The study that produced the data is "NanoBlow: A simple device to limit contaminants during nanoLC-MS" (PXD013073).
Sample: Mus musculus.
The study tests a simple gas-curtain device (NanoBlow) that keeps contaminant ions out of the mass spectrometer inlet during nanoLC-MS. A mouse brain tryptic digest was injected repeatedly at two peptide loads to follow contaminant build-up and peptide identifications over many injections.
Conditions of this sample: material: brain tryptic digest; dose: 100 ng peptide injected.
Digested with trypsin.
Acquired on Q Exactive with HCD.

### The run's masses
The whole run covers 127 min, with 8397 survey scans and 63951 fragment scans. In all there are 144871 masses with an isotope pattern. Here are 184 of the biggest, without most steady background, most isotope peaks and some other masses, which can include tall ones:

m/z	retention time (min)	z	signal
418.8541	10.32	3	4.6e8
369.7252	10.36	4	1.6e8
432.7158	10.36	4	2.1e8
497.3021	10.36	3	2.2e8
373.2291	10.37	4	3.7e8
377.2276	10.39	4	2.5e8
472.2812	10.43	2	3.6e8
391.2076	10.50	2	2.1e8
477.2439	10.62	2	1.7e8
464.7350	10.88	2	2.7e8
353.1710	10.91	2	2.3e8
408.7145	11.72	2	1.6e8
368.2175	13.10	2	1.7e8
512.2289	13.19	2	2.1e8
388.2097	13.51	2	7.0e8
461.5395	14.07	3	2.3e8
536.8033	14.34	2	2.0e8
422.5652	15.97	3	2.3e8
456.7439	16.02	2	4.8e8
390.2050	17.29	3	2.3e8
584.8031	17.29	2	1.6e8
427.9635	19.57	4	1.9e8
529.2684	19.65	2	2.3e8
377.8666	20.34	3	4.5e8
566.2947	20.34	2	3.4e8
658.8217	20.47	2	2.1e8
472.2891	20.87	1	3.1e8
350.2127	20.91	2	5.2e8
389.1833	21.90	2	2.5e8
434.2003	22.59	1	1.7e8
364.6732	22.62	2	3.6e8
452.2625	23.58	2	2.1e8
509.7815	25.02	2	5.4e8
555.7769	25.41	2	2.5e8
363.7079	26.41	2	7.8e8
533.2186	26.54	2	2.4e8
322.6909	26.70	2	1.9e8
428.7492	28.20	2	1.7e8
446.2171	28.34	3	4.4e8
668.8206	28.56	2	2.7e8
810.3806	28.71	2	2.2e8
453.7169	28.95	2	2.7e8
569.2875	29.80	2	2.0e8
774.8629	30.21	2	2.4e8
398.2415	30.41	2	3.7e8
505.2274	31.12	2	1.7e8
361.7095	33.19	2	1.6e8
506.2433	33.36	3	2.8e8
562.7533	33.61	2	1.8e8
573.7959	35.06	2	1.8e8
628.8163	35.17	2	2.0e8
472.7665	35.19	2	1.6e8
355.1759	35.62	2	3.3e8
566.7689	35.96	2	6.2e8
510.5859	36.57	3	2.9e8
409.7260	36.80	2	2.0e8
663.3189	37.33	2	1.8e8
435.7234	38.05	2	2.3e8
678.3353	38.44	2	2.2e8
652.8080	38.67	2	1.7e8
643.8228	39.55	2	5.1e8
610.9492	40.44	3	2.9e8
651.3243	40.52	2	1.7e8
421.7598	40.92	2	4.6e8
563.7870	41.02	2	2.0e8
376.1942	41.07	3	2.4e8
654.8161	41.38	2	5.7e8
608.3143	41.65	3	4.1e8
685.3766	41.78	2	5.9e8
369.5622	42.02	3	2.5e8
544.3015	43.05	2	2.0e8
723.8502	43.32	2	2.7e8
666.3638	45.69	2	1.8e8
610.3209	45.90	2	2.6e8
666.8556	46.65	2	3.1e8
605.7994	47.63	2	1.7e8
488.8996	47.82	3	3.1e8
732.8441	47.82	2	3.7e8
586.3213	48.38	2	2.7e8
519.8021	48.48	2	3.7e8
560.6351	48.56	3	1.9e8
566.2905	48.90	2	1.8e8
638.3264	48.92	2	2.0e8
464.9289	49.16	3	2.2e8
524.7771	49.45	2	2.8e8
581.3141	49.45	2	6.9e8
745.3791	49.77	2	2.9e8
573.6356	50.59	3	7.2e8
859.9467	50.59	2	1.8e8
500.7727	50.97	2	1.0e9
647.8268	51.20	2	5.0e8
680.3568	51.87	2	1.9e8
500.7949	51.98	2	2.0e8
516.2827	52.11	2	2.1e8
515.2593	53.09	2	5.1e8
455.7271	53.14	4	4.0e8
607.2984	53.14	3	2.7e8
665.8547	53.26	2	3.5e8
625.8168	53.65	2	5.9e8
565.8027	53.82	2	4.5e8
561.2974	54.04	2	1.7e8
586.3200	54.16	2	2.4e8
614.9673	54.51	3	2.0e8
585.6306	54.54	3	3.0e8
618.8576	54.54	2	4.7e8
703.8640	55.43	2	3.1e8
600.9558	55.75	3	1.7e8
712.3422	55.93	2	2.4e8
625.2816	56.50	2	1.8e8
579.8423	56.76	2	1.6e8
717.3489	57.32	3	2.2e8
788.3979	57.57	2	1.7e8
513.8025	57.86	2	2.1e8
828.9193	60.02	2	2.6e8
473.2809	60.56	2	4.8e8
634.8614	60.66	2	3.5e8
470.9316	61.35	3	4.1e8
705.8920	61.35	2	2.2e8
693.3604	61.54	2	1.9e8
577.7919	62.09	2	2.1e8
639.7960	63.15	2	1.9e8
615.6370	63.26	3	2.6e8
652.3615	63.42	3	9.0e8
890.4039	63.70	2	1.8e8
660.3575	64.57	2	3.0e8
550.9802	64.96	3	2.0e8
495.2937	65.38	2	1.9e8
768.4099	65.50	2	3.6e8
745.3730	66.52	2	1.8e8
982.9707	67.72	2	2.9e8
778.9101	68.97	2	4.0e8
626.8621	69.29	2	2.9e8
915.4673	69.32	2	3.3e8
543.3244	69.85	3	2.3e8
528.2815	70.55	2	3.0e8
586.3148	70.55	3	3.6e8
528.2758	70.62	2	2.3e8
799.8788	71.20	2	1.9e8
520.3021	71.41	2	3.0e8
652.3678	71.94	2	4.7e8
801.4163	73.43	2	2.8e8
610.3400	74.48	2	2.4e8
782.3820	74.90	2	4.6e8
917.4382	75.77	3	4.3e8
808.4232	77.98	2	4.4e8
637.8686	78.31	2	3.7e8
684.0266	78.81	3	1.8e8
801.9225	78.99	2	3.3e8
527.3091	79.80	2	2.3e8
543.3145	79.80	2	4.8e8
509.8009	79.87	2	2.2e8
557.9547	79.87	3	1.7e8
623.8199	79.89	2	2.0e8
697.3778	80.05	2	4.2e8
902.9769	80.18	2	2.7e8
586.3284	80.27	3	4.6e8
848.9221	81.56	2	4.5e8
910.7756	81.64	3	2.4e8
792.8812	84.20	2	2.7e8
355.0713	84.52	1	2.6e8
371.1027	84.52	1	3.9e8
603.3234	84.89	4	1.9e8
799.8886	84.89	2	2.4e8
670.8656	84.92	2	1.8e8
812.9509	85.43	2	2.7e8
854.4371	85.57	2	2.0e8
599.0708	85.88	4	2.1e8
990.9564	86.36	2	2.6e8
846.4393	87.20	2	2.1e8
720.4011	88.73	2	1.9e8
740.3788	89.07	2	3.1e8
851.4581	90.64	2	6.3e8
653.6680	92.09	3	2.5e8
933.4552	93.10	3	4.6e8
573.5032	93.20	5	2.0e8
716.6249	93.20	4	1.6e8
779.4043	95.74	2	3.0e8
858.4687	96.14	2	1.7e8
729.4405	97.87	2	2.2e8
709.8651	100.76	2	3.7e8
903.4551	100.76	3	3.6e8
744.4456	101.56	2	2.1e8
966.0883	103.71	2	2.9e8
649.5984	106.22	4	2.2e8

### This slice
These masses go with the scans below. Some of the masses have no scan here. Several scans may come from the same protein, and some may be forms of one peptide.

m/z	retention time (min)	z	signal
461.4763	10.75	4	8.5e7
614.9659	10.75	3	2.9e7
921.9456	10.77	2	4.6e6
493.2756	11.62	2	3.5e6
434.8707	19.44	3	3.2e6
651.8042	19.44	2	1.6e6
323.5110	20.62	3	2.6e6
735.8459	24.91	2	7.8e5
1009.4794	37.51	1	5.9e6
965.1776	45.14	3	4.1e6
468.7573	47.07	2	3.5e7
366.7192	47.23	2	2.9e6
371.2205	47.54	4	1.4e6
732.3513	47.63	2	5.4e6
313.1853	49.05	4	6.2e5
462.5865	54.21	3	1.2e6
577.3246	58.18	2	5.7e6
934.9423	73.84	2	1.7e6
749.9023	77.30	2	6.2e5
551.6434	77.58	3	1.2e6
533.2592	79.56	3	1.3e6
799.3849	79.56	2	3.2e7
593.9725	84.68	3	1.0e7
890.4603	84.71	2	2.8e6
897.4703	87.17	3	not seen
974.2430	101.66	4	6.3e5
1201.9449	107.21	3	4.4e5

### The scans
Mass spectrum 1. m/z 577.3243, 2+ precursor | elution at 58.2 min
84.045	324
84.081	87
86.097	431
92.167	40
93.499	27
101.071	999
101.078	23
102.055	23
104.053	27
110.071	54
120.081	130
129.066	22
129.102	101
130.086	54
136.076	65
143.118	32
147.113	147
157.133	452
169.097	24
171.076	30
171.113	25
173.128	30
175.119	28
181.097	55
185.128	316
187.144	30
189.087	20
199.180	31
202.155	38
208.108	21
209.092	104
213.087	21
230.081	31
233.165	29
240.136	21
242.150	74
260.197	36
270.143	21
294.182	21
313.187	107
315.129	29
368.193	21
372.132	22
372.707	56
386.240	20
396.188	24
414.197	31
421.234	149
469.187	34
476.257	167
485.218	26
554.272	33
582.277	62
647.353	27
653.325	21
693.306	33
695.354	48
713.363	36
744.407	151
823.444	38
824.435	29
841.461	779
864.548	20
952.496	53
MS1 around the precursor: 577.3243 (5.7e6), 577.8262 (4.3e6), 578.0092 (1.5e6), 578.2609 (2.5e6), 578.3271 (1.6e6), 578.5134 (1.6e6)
First choice: ALQPPC[+57.0215]NLLK
Estimated confidence: almost certain
Interpreted peaks:
- 84.045: Q-NH3 immonium
- 84.081: K-NH3 immonium
- 86.097: L/I immonium
- 101.071: Q immonium
- 129.102: y1-H2O
- 130.086: y1-NH3
- 147.113: y1
- 157.133: a2
- 185.128: b2
- 242.150: int LQ
- 260.197: y2
- 313.187: b3
- 372.132: int PC[+57.0215]N
- 372.707: y6++
- 421.234: y7++
- 469.187: int PPC[+57.0215]N
- 485.218: int PC[+57.0215]NL
- 647.353: y5
- 695.354: int PPC[+57.0215]NLL
- 744.407: y6
- 824.435: y7-NH3
- 841.461: y7
- 952.496: y8-NH3

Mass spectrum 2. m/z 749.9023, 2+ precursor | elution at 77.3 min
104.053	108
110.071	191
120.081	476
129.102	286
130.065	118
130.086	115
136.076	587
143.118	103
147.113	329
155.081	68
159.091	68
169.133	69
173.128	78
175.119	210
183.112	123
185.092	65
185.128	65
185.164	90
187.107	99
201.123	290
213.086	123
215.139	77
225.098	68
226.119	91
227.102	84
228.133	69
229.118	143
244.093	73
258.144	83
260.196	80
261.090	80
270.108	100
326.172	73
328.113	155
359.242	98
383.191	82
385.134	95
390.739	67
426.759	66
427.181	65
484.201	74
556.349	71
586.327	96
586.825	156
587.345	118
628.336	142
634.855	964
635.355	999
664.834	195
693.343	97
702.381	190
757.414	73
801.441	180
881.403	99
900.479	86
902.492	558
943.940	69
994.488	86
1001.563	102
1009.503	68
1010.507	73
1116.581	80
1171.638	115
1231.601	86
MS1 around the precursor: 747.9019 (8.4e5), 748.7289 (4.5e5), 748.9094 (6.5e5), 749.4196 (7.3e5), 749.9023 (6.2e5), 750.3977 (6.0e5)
First choice: LGPDDVTVDIDAIR
Estimated confidence: highly likely
Interpreted peaks:
- 143.118: a2
- 175.119: y1
- 270.108: int GPD
- 328.113: int PDD
- 359.242: y3
- 383.191: b4
- 385.134: int GPDD
- 427.181: int PDDV
- 587.345: y5
- 664.834: y12++
- 693.343: y13++
- 702.381: y6
- 801.441: y7
- 902.492: y8
- 1001.563: y9
- 1116.581: y10
- 1231.601: y11

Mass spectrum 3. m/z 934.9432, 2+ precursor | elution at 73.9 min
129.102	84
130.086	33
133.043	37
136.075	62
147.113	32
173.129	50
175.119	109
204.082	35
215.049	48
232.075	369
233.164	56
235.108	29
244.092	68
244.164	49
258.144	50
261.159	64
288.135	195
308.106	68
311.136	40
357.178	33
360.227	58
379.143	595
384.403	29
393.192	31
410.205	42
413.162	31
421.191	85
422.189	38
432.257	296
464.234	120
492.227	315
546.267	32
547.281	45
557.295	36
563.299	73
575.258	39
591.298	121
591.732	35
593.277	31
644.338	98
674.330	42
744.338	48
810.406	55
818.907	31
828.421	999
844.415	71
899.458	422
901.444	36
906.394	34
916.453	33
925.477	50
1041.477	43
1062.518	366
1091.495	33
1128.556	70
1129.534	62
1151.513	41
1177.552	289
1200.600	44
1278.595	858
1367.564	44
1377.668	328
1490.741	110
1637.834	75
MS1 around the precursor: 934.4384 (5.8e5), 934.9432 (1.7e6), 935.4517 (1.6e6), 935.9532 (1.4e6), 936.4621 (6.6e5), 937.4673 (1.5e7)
First choice: AC[+57.0215]FLVTDYAPSPDGSIR
Estimated confidence: almost certain
Interpreted peaks:
- 133.043: C(cam) immonium
- 136.075: Y immonium
- 175.119: y1
- 204.082: a2
- 232.075: b2
- 233.164: int FL-CO
- 235.108: int YA
- 258.144: int GSI
- 261.159: int FL
- 308.106: int C[+57.0215]F
- 360.227: int FLV
- 379.143: b3
- 421.191: int C[+57.0215]FL
- 432.257: y4
- 464.234: a4
- 492.227: b4
- 547.281: y5
- 563.299: a5
- 591.298: b5
- 644.338: y6
- 674.330: b6-H2O
- 810.406: y8-H2O
- 828.421: y8
- 899.458: y9
- 1041.477: b9
- 1062.518: y10
- 1177.552: y11
- 1278.595: y12
- 1377.668: y13
- 1490.741: y14
- 1637.834: y15

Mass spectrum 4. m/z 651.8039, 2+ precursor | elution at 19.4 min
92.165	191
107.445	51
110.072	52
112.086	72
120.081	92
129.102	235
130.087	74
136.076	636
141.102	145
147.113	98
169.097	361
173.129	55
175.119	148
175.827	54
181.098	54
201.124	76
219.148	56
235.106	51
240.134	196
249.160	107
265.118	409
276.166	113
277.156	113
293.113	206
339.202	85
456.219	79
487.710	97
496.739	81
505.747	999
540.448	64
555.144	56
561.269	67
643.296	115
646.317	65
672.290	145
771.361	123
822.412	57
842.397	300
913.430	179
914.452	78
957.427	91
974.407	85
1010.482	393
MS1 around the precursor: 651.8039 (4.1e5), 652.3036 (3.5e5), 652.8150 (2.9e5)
First choice: YEPAAVSEHGDK
Estimated confidence: almost certain
Interpreted peaks:
- 110.072: H immonium
- 129.102: y1-H2O
- 130.087: y1-NH3
- 136.076: Y immonium
- 141.102: int PA-CO
- 147.113: y1
- 169.097: int PA
- 240.134: int PAA
- 265.118: a2
- 293.113: b2
- 339.202: int PAAV
- 456.219: y4
- 496.739: y10-H2O++
- 505.747: y10++
- 561.269: y11-H2O++
- 643.296: prec-NH3++
- 672.290: y6
- 771.361: y7
- 842.397: y8
- 913.430: y9
- 1010.482: y10

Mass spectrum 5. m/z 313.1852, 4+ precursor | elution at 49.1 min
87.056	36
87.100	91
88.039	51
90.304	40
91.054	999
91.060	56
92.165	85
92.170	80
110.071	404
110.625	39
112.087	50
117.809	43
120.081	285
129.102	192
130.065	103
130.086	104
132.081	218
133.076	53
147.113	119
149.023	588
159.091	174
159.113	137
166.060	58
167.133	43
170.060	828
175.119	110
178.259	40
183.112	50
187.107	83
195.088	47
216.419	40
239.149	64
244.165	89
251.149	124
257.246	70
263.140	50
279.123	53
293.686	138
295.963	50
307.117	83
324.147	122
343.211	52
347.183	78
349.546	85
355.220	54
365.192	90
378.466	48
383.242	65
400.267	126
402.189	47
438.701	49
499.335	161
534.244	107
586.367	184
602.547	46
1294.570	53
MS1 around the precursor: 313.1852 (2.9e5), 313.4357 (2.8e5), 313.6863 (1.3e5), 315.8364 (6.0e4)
First choice: WHLNLSVRPK
Estimated confidence: almost certain
Interpreted peaks:
- 87.056: N immonium
- 110.071: H immonium
- 112.087: R-NH3 immonium
- 129.102: y1-H2O
- 130.086: y1-NH3
- 147.113: y1
- 159.091: W immonium
- 244.165: y2
- 293.686: y5++
- 324.147: b2
- 343.211: int SVR
- 355.220: y9+++
- 365.192: int HLN
- 383.242: y3-NH3
- 400.267: y3
- 499.335: y4
- 534.244: b4-NH3
- 586.367: y5

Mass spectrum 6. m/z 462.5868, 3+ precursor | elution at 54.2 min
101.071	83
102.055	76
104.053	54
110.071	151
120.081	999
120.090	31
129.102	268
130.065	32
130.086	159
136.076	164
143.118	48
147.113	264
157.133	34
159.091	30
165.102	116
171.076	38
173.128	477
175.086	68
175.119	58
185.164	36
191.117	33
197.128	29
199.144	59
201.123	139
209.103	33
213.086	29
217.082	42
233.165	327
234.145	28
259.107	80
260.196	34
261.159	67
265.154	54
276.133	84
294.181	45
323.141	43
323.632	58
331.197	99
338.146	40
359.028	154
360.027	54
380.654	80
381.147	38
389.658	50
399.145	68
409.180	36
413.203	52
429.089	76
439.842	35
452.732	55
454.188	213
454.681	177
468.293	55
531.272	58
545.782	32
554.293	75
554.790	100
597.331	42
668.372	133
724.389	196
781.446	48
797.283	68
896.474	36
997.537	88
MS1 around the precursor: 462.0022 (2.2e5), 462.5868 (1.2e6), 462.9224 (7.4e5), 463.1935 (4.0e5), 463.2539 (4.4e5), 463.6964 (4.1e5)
First choice: IFQTDIAEHALK
Estimated confidence: almost certain
Interpreted peaks:
- 101.071: Q immonium
- 102.055: E immonium
- 110.071: H immonium
- 120.081: F immonium
- 129.102: y1-H2O
- 130.086: y1-NH3
- 147.113: y1
- 233.165: a2
- 260.196: y2
- 261.159: b2
- 338.146: int AEH
- 409.180: int AEHA
- 468.293: y4
- 554.293: y10-H2O++
- 554.790: y10-NH3++
- 597.331: y5
- 668.372: y6
- 781.446: y7
- 896.474: y8
- 997.537: y9

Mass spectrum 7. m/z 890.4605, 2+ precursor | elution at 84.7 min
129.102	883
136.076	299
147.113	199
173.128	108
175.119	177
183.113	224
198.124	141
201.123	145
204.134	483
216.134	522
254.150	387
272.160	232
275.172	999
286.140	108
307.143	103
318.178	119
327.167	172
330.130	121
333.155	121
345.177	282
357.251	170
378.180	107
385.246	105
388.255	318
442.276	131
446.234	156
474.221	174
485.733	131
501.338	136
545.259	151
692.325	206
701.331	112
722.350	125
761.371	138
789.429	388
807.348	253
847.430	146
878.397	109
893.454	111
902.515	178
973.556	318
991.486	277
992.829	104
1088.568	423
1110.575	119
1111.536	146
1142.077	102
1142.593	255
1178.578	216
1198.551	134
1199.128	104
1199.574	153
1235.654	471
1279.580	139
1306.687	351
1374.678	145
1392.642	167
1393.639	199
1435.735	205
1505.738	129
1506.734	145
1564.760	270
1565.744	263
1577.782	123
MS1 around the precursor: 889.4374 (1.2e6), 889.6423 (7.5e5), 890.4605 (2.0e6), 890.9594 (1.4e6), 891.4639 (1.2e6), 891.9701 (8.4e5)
First choice: SKEEAFDAIC[+57.0215]QLIAGK
Estimated confidence: almost certain
Interpreted peaks:
- 129.102: y1-H2O
- 147.113: y1
- 198.124: b2-H2O
- 204.134: y2
- 216.134: b2
- 275.172: y3
- 327.167: b3-H2O
- 330.130: int EEA
- 345.177: b3
- 388.255: y4
- 474.221: b4
- 501.338: y5
- 545.259: b5
- 692.325: b6
- 789.429: y7
- 807.348: b7
- 878.397: b8
- 902.515: y8
- 973.556: y9
- 991.486: b9
- 1088.568: y10
- 1235.654: y11
- 1279.580: b11
- 1306.687: y12
- 1392.642: b12
- 1393.639: b12 M+1
- 1435.735: y13
- 1505.738: b13
- 1506.734: b13 M+1
- 1564.760: y14

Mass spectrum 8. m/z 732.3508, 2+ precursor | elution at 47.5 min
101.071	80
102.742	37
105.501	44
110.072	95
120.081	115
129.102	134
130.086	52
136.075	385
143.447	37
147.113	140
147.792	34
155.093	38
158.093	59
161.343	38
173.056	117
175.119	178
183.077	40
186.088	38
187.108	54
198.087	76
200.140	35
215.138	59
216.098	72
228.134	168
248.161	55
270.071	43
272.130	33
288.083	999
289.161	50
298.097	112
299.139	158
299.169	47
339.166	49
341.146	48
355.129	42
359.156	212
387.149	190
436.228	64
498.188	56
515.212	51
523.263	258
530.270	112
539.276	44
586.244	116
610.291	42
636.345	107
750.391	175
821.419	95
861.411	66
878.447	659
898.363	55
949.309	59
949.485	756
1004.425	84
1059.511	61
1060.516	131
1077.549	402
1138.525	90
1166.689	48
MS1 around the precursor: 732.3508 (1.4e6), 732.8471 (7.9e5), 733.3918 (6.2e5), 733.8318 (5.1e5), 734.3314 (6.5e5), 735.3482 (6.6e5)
First choice: DGDVQAGANLSFNR
Estimated confidence: almost certain
Interpreted peaks:
- 101.071: Q immonium
- 120.081: F immonium
- 158.093: y1-NH3
- 173.056: b2
- 175.119: y1
- 186.088: int AN
- 200.140: int VQ-CO
- 228.134: int VQ
- 270.071: b3-H2O
- 288.083: b3
- 289.161: y2
- 299.169: int VQA
- 359.156: a4
- 387.149: b4
- 436.228: y3
- 498.188: b5-NH3
- 515.212: b5
- 523.263: y4
- 530.270: y10-H2O++
- 539.276: y10++
- 586.244: b6
- 636.345: y5
- 750.391: y6
- 821.419: y7
- 861.411: y8-NH3
- 878.447: y8
- 949.485: y9
- 1060.516: y10-NH3
- 1077.549: y10

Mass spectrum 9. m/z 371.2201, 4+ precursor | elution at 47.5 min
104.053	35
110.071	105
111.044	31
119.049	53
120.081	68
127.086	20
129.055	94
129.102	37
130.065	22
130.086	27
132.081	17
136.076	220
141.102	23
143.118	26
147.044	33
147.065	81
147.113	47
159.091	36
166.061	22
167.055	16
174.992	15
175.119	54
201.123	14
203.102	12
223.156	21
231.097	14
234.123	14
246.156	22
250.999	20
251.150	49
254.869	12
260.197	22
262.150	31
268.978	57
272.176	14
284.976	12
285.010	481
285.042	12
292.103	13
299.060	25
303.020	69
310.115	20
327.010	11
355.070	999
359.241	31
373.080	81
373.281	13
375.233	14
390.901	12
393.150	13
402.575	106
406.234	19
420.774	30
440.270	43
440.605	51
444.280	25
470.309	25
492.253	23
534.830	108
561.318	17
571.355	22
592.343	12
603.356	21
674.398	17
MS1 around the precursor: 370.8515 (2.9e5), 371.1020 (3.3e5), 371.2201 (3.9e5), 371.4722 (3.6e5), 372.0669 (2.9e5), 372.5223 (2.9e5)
First choice: YLHEVLRPVISR
Estimated confidence: almost certain
Interpreted peaks:
- 110.071: H immonium
- 136.076: Y immonium
- 175.119: y1
- 262.150: y2
- 375.233: y3
- 402.575: y10+++
- 420.774: y7++
- 440.270: y11+++
- 440.605: y11+++ M+1
- 470.309: y8++
- 534.830: y9++
- 571.355: y5
- 603.356: y10++

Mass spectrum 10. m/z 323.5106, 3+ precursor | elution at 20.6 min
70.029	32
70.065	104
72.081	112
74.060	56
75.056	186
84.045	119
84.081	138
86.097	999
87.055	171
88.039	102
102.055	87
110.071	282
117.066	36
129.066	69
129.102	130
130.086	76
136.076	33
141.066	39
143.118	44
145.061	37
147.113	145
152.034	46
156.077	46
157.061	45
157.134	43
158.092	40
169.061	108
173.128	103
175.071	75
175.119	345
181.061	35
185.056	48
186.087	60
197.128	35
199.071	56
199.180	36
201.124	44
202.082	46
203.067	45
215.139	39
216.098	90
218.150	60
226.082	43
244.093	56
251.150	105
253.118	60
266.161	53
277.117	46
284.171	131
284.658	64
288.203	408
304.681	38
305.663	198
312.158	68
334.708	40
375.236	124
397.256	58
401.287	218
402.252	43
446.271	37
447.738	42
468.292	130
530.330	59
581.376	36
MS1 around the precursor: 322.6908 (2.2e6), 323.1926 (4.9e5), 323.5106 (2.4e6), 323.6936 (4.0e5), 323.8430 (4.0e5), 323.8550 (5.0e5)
First choice: SADNIAHLK
Estimated confidence: about even
Interpreted peaks:
- 74.060: y1++
- 84.081: K-NH3 immonium
- 86.097: L/I immonium
- 87.055: N immonium
- 88.039: D immonium
- 110.071: H immonium
- 129.102: y1-H2O
- 130.086: y1-NH3
- 141.066: b2-H2O
- 147.113: y1
- 397.256: y3
- 468.292: y4
- 581.376: y5

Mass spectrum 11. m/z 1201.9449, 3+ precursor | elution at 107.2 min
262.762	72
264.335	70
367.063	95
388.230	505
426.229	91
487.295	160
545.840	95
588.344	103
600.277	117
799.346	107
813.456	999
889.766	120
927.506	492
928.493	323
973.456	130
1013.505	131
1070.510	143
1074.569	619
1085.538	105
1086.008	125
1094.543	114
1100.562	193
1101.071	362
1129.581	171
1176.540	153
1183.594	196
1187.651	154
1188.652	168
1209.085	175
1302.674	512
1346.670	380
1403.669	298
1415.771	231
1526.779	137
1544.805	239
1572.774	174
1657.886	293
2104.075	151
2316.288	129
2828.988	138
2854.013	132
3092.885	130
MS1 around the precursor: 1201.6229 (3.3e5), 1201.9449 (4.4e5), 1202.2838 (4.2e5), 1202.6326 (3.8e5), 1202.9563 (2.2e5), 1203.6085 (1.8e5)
First choice: LNSKPQDLTDAYGPPSN[+0.9840]FLEIDIFNPQTVGVGR
Estimated confidence: more likely than not
Interpreted peaks:
- 388.230: y4
- 426.229: b4-NH3
- 487.295: y5
- 588.344: y6
- 813.456: y8
- 927.506: y9
- 1074.569: y10
- 1086.008: b20-H2O++
- 1094.543: b10-H2O
- 1101.071: y20++
- 1129.581: y21++
- 1183.594: b11
- 1187.651: y11
- 1188.652: y11 M+1
- 1209.085: b22++
- 1302.674: y12
- 1346.670: b12
- 1403.669: b13
- 1415.771: y13
- 1526.779: y14-H2O
- 1544.805: y14
- 1572.774: y29-NH3++
- 1657.886: y15
- 2104.075: y19

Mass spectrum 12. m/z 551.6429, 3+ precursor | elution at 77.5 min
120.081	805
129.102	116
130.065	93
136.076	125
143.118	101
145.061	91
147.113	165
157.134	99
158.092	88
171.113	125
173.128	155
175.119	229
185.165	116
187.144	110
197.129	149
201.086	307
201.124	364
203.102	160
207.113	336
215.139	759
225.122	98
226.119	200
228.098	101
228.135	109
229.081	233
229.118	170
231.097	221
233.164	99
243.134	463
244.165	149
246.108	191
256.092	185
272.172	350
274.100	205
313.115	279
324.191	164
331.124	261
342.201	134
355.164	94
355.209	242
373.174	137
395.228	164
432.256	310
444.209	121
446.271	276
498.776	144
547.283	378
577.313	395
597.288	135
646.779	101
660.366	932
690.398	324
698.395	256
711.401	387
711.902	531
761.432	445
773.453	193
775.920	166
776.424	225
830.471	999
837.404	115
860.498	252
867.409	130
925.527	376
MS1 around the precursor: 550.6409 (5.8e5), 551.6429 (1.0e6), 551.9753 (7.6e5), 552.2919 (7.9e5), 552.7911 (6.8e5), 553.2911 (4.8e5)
First choice: IEGDVTLGGLFPVHAK
Estimated confidence: highly likely
Interpreted peaks:
- 120.081: F immonium
- 129.102: y1-H2O
- 147.113: y1
- 201.124: y2-NH3
- 215.139: a2
- 225.122: b2-H2O
- 228.135: int LGG
- 243.134: b2
- 355.209: y3
- 373.174: int GDVT
- 597.288: b6-H2O
- 698.395: y6
- 925.527: y9

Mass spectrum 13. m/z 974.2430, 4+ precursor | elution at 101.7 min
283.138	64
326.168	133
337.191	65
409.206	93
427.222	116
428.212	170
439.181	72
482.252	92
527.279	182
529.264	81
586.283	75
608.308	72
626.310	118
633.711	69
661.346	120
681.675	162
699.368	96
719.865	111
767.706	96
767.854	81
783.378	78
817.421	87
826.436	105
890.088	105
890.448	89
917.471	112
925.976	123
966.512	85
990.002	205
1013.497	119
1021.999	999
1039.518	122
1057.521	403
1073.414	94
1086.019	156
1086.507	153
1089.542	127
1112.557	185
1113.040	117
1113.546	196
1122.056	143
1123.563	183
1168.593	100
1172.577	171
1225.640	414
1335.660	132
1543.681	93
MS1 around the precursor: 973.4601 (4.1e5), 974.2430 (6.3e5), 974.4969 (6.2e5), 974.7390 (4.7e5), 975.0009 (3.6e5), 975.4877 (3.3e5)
First choice: VAEQVGIDKGDIPDLTQAPSSLM[+15.9949]ETLEQHLNTLEGK via the M+1 peak
Estimated confidence: more likely than not
Lower-ranked matches: VAEQVGIDKGDIPDLTQ[+0.9840]APSSLM[+15.9949]ETLEQHLNTLEGK - less likely
Interpreted peaks for the first candidate:
- 326.168: int DIP
- 428.212: b4
- 527.279: b5
- 626.310: int PDLTQA
- 661.346: y6
- 681.675: y18+++
- 817.421: b16-H2O++
- 826.436: b16++
- 890.448: b17++
- 917.471: b18-NH3++
- 925.976: b18++
- 990.002: y18-CH4SO++
- 1013.497: y18-NH3++
- 1021.999: y18++
- 1057.521: y19++
- 1112.557: b11
- 1113.040: y20-NH3++
- 1113.546: y20-NH3++ M+1
- 1168.593: y10
- 1225.640: b12

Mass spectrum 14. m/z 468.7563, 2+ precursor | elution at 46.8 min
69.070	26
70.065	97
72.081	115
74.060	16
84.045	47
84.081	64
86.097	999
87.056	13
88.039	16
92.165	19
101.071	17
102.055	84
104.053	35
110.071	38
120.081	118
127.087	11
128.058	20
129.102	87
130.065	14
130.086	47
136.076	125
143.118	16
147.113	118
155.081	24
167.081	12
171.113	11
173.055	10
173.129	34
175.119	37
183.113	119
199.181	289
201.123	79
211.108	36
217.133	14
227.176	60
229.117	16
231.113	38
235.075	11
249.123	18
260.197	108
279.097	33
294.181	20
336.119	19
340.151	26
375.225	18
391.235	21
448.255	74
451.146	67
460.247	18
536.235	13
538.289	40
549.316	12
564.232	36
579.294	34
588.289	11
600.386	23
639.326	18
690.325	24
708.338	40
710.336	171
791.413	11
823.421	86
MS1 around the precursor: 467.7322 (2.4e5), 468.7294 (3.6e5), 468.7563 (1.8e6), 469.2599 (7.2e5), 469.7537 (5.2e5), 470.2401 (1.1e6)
First choice: ILGDYDIK
Estimated confidence: almost certain
Interpreted peaks:
- 84.081: K-NH3 immonium
- 86.097: L/I immonium
- 88.039: D immonium
- 129.102: y1-H2O
- 130.086: y1-NH3
- 136.076: Y immonium
- 143.118: int LG-CO
- 147.113: y1
- 171.113: int LG
- 173.055: int GD
- 199.181: a2
- 227.176: b2
- 260.197: y2
- 279.097: int DY
- 336.119: int GDY
- 375.225: y3
- 451.146: int GDYD
- 460.247: prec-NH3++
- 538.289: y4
- 710.336: y6
- 823.421: y7
Likely co-fragmented peptide: EVEMGPFK, charge 2, m/z 468.73; its peaks: b2 229.117, y2 294.181, y3 391.235, y4 448.255, y5 579.294, y6 708.338

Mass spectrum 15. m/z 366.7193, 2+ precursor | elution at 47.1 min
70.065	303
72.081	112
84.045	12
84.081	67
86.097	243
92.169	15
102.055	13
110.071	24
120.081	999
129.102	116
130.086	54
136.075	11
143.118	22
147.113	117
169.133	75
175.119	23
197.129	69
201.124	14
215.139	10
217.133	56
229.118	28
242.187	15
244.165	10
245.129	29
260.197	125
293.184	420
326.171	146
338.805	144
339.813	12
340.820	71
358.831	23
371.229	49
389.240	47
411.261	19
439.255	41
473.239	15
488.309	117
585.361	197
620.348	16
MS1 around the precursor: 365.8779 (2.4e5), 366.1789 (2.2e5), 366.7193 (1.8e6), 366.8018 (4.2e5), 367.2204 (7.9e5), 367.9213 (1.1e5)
First choice: SAGKELK
Estimated confidence: highly likely
Interpreted peaks:
- 84.045: E-H2O immonium
- 84.081: K-NH3 immonium
- 86.097: L/I immonium
- 102.055: E immonium
- 129.102: y1-H2O
- 130.086: y1-NH3
- 147.113: y1
- 242.187: y2-H2O
- 260.197: y2
- 371.229: y3-H2O
- 389.240: y3
- 473.239: b5

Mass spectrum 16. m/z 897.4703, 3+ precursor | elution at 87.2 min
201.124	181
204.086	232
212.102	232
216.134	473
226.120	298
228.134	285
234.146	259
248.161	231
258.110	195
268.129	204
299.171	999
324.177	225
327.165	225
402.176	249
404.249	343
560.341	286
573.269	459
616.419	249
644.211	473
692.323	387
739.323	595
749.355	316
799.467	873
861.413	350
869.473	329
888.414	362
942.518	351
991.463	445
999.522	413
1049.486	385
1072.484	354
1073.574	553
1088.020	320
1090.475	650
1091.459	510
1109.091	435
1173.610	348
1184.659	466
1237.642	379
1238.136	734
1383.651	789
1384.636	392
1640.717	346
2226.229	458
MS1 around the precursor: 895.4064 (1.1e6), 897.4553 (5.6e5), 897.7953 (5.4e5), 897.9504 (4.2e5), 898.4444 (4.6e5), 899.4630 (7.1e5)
First choice: SKEEAFDAIC[+57.0215]Q[+0.9840]LIAGKEPANIGVTK
Estimated confidence: highly likely
Interpreted peaks:
- 216.134: b2
- 248.161: y2
- 299.171: int ANI
- 327.165: b3-H2O
- 404.249: y4
- 692.323: b6
- 799.467: y8
- 942.518: y18++
- 991.463: b9
- 1073.574: y20++
- 1109.091: y21++
- 1173.610: y22++
- 1184.659: y12
- 1238.136: y23++

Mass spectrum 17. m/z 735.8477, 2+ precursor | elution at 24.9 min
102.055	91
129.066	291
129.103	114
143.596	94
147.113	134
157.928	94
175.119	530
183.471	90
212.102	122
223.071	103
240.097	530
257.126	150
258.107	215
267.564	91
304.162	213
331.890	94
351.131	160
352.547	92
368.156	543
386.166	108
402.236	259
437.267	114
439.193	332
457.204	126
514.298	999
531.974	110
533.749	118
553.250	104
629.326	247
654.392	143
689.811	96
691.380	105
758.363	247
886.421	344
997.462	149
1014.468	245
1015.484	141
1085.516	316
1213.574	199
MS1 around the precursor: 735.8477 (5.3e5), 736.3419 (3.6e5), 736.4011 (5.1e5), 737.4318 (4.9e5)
First choice: EQQAQQEDPIER
Estimated confidence: almost certain
Interpreted peaks:
- 102.055: a1
- 175.119: y1
- 240.097: b2-H2O
- 257.126: int QQ
- 258.107: b2
- 304.162: y2
- 368.156: b3-H2O
- 386.166: b3
- 439.193: b4-H2O
- 457.204: b4
- 514.298: y4
- 629.326: y5
- 758.363: y6
- 886.421: y7
- 997.462: y8-NH3
- 1014.468: y8
- 1085.516: y9
- 1213.574: y10

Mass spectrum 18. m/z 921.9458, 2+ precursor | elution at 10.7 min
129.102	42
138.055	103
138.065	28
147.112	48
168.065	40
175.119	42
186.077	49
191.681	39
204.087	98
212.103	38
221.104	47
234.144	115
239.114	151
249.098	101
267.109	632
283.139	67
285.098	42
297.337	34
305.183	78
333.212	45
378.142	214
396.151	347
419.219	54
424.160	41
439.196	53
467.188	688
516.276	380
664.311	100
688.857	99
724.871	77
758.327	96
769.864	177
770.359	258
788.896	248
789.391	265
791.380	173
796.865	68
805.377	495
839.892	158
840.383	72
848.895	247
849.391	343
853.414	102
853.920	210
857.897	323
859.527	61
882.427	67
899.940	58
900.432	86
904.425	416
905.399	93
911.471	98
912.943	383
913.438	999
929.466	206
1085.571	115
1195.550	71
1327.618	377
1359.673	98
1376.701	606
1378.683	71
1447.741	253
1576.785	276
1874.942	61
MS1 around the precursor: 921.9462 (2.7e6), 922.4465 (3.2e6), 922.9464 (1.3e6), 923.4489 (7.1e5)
First choice: HEEAPGHRPTTNPNASK
Estimated confidence: almost certain
Interpreted peaks:
- 129.102: y1-H2O
- 147.112: y1
- 212.103: int NP
- 234.144: y2
- 239.114: a2
- 249.098: b2-H2O
- 267.109: b2
- 283.139: int PNA
- 305.183: y3
- 378.142: b3-H2O
- 396.151: b3
- 419.219: y4
- 439.196: a4
- 467.188: b4
- 516.276: y5
- 664.311: b12++
- 688.857: y13++
- 758.327: b7
- 769.864: b14++
- 770.359: b14++ M+1
- 788.896: y15++
- 796.865: b15-NH3++
- 805.377: b15++
- 839.892: b16-H2O++
- 840.383: b16-NH3++
- 848.895: b16++
- 849.391: b16++ M+1
- 853.414: y16++
- 911.471: y9-H2O
- 912.943: prec-H2O++
- 913.438: prec-NH3++
- 929.466: y9
- 1085.571: y10
- 1195.550: b11-H2O
- 1327.618: b12
- 1359.673: y13-NH3
- 1376.701: y13
- 1447.741: y14
- 1576.785: y15

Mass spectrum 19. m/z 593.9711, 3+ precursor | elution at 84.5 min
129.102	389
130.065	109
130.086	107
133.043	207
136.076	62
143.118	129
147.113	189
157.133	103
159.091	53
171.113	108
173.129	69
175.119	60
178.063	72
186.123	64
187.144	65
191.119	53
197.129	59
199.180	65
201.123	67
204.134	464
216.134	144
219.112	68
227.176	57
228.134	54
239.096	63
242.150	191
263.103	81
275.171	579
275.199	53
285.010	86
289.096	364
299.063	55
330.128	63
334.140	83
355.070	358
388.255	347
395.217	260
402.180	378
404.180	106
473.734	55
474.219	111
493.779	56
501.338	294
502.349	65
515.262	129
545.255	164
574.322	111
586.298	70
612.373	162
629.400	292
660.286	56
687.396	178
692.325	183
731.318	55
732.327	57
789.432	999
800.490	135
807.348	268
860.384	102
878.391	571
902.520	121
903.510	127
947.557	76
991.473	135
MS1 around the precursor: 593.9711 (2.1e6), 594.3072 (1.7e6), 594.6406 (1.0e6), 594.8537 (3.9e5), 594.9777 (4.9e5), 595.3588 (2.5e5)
Same neutral mass as scan 7, in a different charge state and at about the same time. The peaks in common include scan 7's b9, y1, y2, y3, y4, y5, y7 and y8.
First choice: SKEEAFDAIC[+57.0215]QLIAGK
Estimated confidence: almost certain
Interpreted peaks:
- 129.102: y1-H2O
- 130.086: y1-NH3
- 133.043: C(cam) immonium
- 147.113: y1
- 186.123: y2-H2O
- 191.119: int AF-CO
- 199.180: int LI-CO
- 204.134: y2
- 216.134: b2
- 219.112: int AF
- 227.176: int LI
- 242.150: int QL
- 263.103: int FD
- 275.171: y3
- 289.096: int C[+57.0215]Q
- 330.128: int EEA
- 334.140: int AFD
- 388.255: y4
- 395.217: y7++
- 402.180: int IC[+57.0215]Q
- 404.180: b7++
- 474.219: b4
- 501.338: y5
- 515.262: int IC[+57.0215]QL
- 545.255: b5
- 612.373: y6-NH3
- 629.400: y6
- 692.325: b6
- 789.432: y7
- 807.348: b7
- 860.384: b8-H2O
- 878.391: b8
- 902.520: y8
- 991.473: b9

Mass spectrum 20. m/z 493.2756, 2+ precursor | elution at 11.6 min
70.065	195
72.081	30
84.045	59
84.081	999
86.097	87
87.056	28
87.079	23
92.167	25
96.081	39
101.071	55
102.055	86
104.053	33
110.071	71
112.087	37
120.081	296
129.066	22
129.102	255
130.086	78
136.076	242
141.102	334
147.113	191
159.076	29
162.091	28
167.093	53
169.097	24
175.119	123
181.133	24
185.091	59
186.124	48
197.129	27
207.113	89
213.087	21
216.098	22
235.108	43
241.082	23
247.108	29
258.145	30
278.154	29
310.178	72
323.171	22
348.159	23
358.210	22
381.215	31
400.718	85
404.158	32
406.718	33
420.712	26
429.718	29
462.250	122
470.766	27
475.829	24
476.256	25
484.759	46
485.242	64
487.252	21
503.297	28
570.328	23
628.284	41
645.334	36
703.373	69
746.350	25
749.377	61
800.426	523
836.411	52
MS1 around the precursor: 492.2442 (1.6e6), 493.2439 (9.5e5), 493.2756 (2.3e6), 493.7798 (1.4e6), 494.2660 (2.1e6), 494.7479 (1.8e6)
First choice: [+57.0215]-KPAETNLR
Estimated confidence: more likely than not
Lower-ranked matches: K[+57.0215]PAETNLR - less likely
Interpreted peaks for the first candidate:
- 70.065: P immonium
- 84.045: E-H2O immonium
- 84.081: K-NH3 immonium
- 86.097: L/I immonium
- 87.056: N immonium
- 102.055: E immonium
- 112.087: R-NH3 immonium
- 175.119: y1
- 186.124: b1
- 400.718: y7++
- 484.759: prec-NH3++
- 503.297: y4
- 703.373: y6
- 800.426: y7

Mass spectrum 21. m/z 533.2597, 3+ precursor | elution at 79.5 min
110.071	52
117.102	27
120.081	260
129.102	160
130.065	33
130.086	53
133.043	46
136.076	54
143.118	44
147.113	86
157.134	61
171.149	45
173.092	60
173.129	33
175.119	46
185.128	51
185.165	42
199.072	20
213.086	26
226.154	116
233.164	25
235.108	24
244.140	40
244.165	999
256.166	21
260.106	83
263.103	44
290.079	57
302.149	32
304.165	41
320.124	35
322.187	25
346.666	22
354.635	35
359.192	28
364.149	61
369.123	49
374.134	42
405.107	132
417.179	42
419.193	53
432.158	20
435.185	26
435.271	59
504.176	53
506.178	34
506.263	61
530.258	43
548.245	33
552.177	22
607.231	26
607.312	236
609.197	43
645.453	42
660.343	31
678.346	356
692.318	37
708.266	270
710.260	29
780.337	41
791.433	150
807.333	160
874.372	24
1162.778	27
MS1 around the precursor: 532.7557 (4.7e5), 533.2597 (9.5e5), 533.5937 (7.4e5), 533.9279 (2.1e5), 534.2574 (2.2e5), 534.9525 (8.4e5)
First choice: VC[+57.0215]EDFGVIATFDPK
Estimated confidence: almost certain
Interpreted peaks:
- 120.081: F immonium
- 129.102: y1-H2O
- 130.086: y1-NH3
- 133.043: C(cam) immonium
- 147.113: y1
- 157.134: int IA-CO
- 173.092: int AT
- 185.128: int IA
- 213.086: int DP
- 226.154: y2-H2O
- 235.108: int DF-CO
- 244.165: y2
- 260.106: b2
- 263.103: int DF
- 290.079: int C[+57.0215]E
- 304.165: int FGV
- 320.124: int DFG
- 359.192: y3
- 364.149: int TFD
- 405.107: int C[+57.0215]ED
- 419.193: int DFGV
- 435.185: int ATFD
- 504.176: b4
- 506.263: y4
- 552.177: int C[+57.0215]EDF
- 607.312: y5
- 678.346: y6
- 708.266: b6
- 791.433: y7
- 807.333: b7

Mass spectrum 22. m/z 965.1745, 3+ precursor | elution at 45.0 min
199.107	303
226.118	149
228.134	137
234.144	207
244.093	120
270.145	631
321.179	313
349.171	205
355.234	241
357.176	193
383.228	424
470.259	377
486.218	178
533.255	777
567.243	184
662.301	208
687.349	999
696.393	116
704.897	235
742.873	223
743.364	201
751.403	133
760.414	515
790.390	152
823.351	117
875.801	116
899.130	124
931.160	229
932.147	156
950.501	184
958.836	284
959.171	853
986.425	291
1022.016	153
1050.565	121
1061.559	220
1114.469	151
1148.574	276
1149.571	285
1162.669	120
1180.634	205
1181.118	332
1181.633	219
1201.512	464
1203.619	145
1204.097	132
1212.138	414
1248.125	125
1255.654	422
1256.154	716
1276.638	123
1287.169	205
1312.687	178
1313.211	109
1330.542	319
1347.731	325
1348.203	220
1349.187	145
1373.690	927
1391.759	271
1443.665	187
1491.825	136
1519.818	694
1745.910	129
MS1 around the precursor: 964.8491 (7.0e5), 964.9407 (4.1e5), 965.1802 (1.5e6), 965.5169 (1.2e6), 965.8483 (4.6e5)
First choice: TPALSPQRPLTTQQPQSGTLKEPDSSK via the M+1 peak
Estimated confidence: highly likely
Interpreted peaks:
- 199.107: b2
- 226.118: int PQ
- 234.144: y2
- 270.145: b3
- 321.179: y3
- 355.234: a4
- 383.228: b4
- 470.259: b5
- 533.255: y5
- 662.301: y6
- 687.349: y13++
- 696.393: b13++
- 742.873: y14-NH3++
- 751.403: b14-H2O++
- 760.414: b14++
- 790.390: y7
- 931.160: y26+++
- 958.836: prec-H2O+++
- 959.171: prec-NH3+++
- 1061.559: y10
- 1148.574: y11
- 1149.571: y11 M+1
- 1162.669: b11
- 1180.634: b22++
- 1203.619: y22-NH3++
- 1212.138: y22++
- 1255.654: y23++
- 1256.154: y23++ M+1
- 1276.638: y12
- 1373.690: y13
- 1391.759: b13
- 1491.825: a14
- 1519.818: b14

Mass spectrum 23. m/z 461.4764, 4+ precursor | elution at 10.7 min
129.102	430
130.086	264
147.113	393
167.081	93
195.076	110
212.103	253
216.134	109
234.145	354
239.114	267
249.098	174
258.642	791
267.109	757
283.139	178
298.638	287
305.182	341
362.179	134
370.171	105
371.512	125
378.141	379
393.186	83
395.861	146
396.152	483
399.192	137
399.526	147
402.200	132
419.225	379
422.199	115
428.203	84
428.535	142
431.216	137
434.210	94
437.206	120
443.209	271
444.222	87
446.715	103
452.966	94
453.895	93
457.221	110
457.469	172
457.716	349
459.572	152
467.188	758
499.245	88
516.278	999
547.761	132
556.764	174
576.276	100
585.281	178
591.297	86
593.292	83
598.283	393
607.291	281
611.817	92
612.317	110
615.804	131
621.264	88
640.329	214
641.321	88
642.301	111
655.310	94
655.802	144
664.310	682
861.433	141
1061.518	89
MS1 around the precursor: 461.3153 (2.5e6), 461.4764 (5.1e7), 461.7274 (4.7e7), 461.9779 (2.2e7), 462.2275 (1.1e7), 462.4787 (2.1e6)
Same neutral mass as scan 18, at another charge and at about the same time. The peaks in common include scan 18's b3, b4, b12++, y1, y2, y3, y4 and y5.
First choice: HEEAPGHRPTTNPNASK
Estimated confidence: almost certain
Interpreted peaks:
- 129.102: y1-H2O
- 130.086: y1-NH3
- 147.113: y1
- 212.103: int NP
- 216.134: y2-H2O
- 234.145: y2
- 239.114: a2
- 249.098: b2-H2O
- 258.642: y5++
- 267.109: b2
- 283.139: int PNA
- 305.182: y3
- 370.171: int PNAS
- 371.512: b10+++
- 378.141: b3-H2O
- 396.152: b3
- 402.200: y4-NH3
- 419.225: y4
- 443.209: b12+++
- 457.221: prec-NH3++++
- 457.469: prec-NH3++++ M+1
- 457.716: b8++
- 459.572: y13+++
- 467.188: b4
- 516.278: y5
- 547.761: b10-H2O++
- 556.764: b10++
- 598.283: b11-H2O++
- 607.291: b11++
- 611.817: y11++
- 612.317: y11++ M+1
- 621.264: b6
- 640.329: y12++
- 655.310: b12-H2O++
- 655.802: b12-NH3++
- 664.310: b12++

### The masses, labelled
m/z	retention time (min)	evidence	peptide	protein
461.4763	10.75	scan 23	HEEAPGHRPTTNPNASK	Csrp1
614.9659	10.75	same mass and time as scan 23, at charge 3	HEEAPGHRPTTNPNASK	Csrp1
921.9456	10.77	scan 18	HEEAPGHRPTTNPNASK	Csrp1
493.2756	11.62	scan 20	[+57.0215]-KPAETNLR (site uncertain)	Glul
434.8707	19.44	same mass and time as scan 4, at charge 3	YEPAAVSEHGDK	Atp1a1
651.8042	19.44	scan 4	YEPAAVSEHGDK	Atp1a1
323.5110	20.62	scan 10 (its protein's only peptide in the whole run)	SADNIAHLK (uncertain)	Tmcc2 (or a close relative), if the peptide is right (rests on one peptide)
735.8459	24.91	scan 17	EQQAQQEDPIER	Rabgap1
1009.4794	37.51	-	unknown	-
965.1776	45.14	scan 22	TPALSPQRPLTTQQPQSGTLKEPDSSK via the M+1 peak	Syn2
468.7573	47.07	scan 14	ILGDYDIK	Syn2
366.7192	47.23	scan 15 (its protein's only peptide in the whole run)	SAGKELK	Cdc6 (rests on one peptide)
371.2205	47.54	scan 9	YLHEVLRPVISR	Rasal1
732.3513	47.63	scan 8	DGDVQAGANLSFNR	Dync1i1
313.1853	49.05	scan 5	WHLNLSVRPK	Rabgap1
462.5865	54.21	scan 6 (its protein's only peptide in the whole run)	IFQTDIAEHALK	Ndufaf5 (rests on one peptide)
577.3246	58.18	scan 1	ALQPPC[+57.0215]NLLK	Acsl6
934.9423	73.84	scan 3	AC[+57.0215]FLVTDYAPSPDGSIR	Kcnc3
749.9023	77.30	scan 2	LGPDDVTVDIDAIR	Ube3a
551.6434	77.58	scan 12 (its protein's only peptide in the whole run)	IEGDVTLGGLFPVHAK	Grm7 (rests on one peptide)
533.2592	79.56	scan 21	VC[+57.0215]EDFGVIATFDPK	Glul
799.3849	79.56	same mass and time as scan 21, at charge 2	VC[+57.0215]EDFGVIATFDPK	Glul
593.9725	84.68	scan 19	SKEEAFDAIC[+57.0215]QLIAGK	Tppp3
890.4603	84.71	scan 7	SKEEAFDAIC[+57.0215]QLIAGK	Tppp3
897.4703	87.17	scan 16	SKEEAFDAIC[+57.0215]Q[+0.9840]LIAGKEPANIGVTK	Tppp3
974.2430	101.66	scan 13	VAEQVGIDKGDIPDLTQAPSSLM[+15.9949]ETLEQHLNTLEGK via the M+1 peak (uncertain)	Snap91
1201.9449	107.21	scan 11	LNSKPQDLTDAYGPPSN[+0.9840]FLEIDIFNPQTVGVGR (uncertain)	Snx12, if the peptide is right

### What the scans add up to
- Scans 5 and 17: 2 peptides of Rab GTPase-activating protein 1 (Rabgap1, A2AWA9). These scans cover residues 543-552 and 821-832 of its 1064 residues.
- Scans 7, 16 and 19: 2 peptides of Tubulin polymerization-promoting protein family member 3 (Tppp3, Q9CRB6). These scans cover residues 91-115 of its 176 residues.
- Scans 14 and 22: 2 peptides of Synapsin-2 (Syn2, Q64332). These scans cover residues 136-143 and 422-448 of its 586 residues.
- Scans 20 and 21: 2 peptides of Glutamine synthetase (Glul, P15105). These scans cover residues 107-114 and 228-241 of its 373 residues.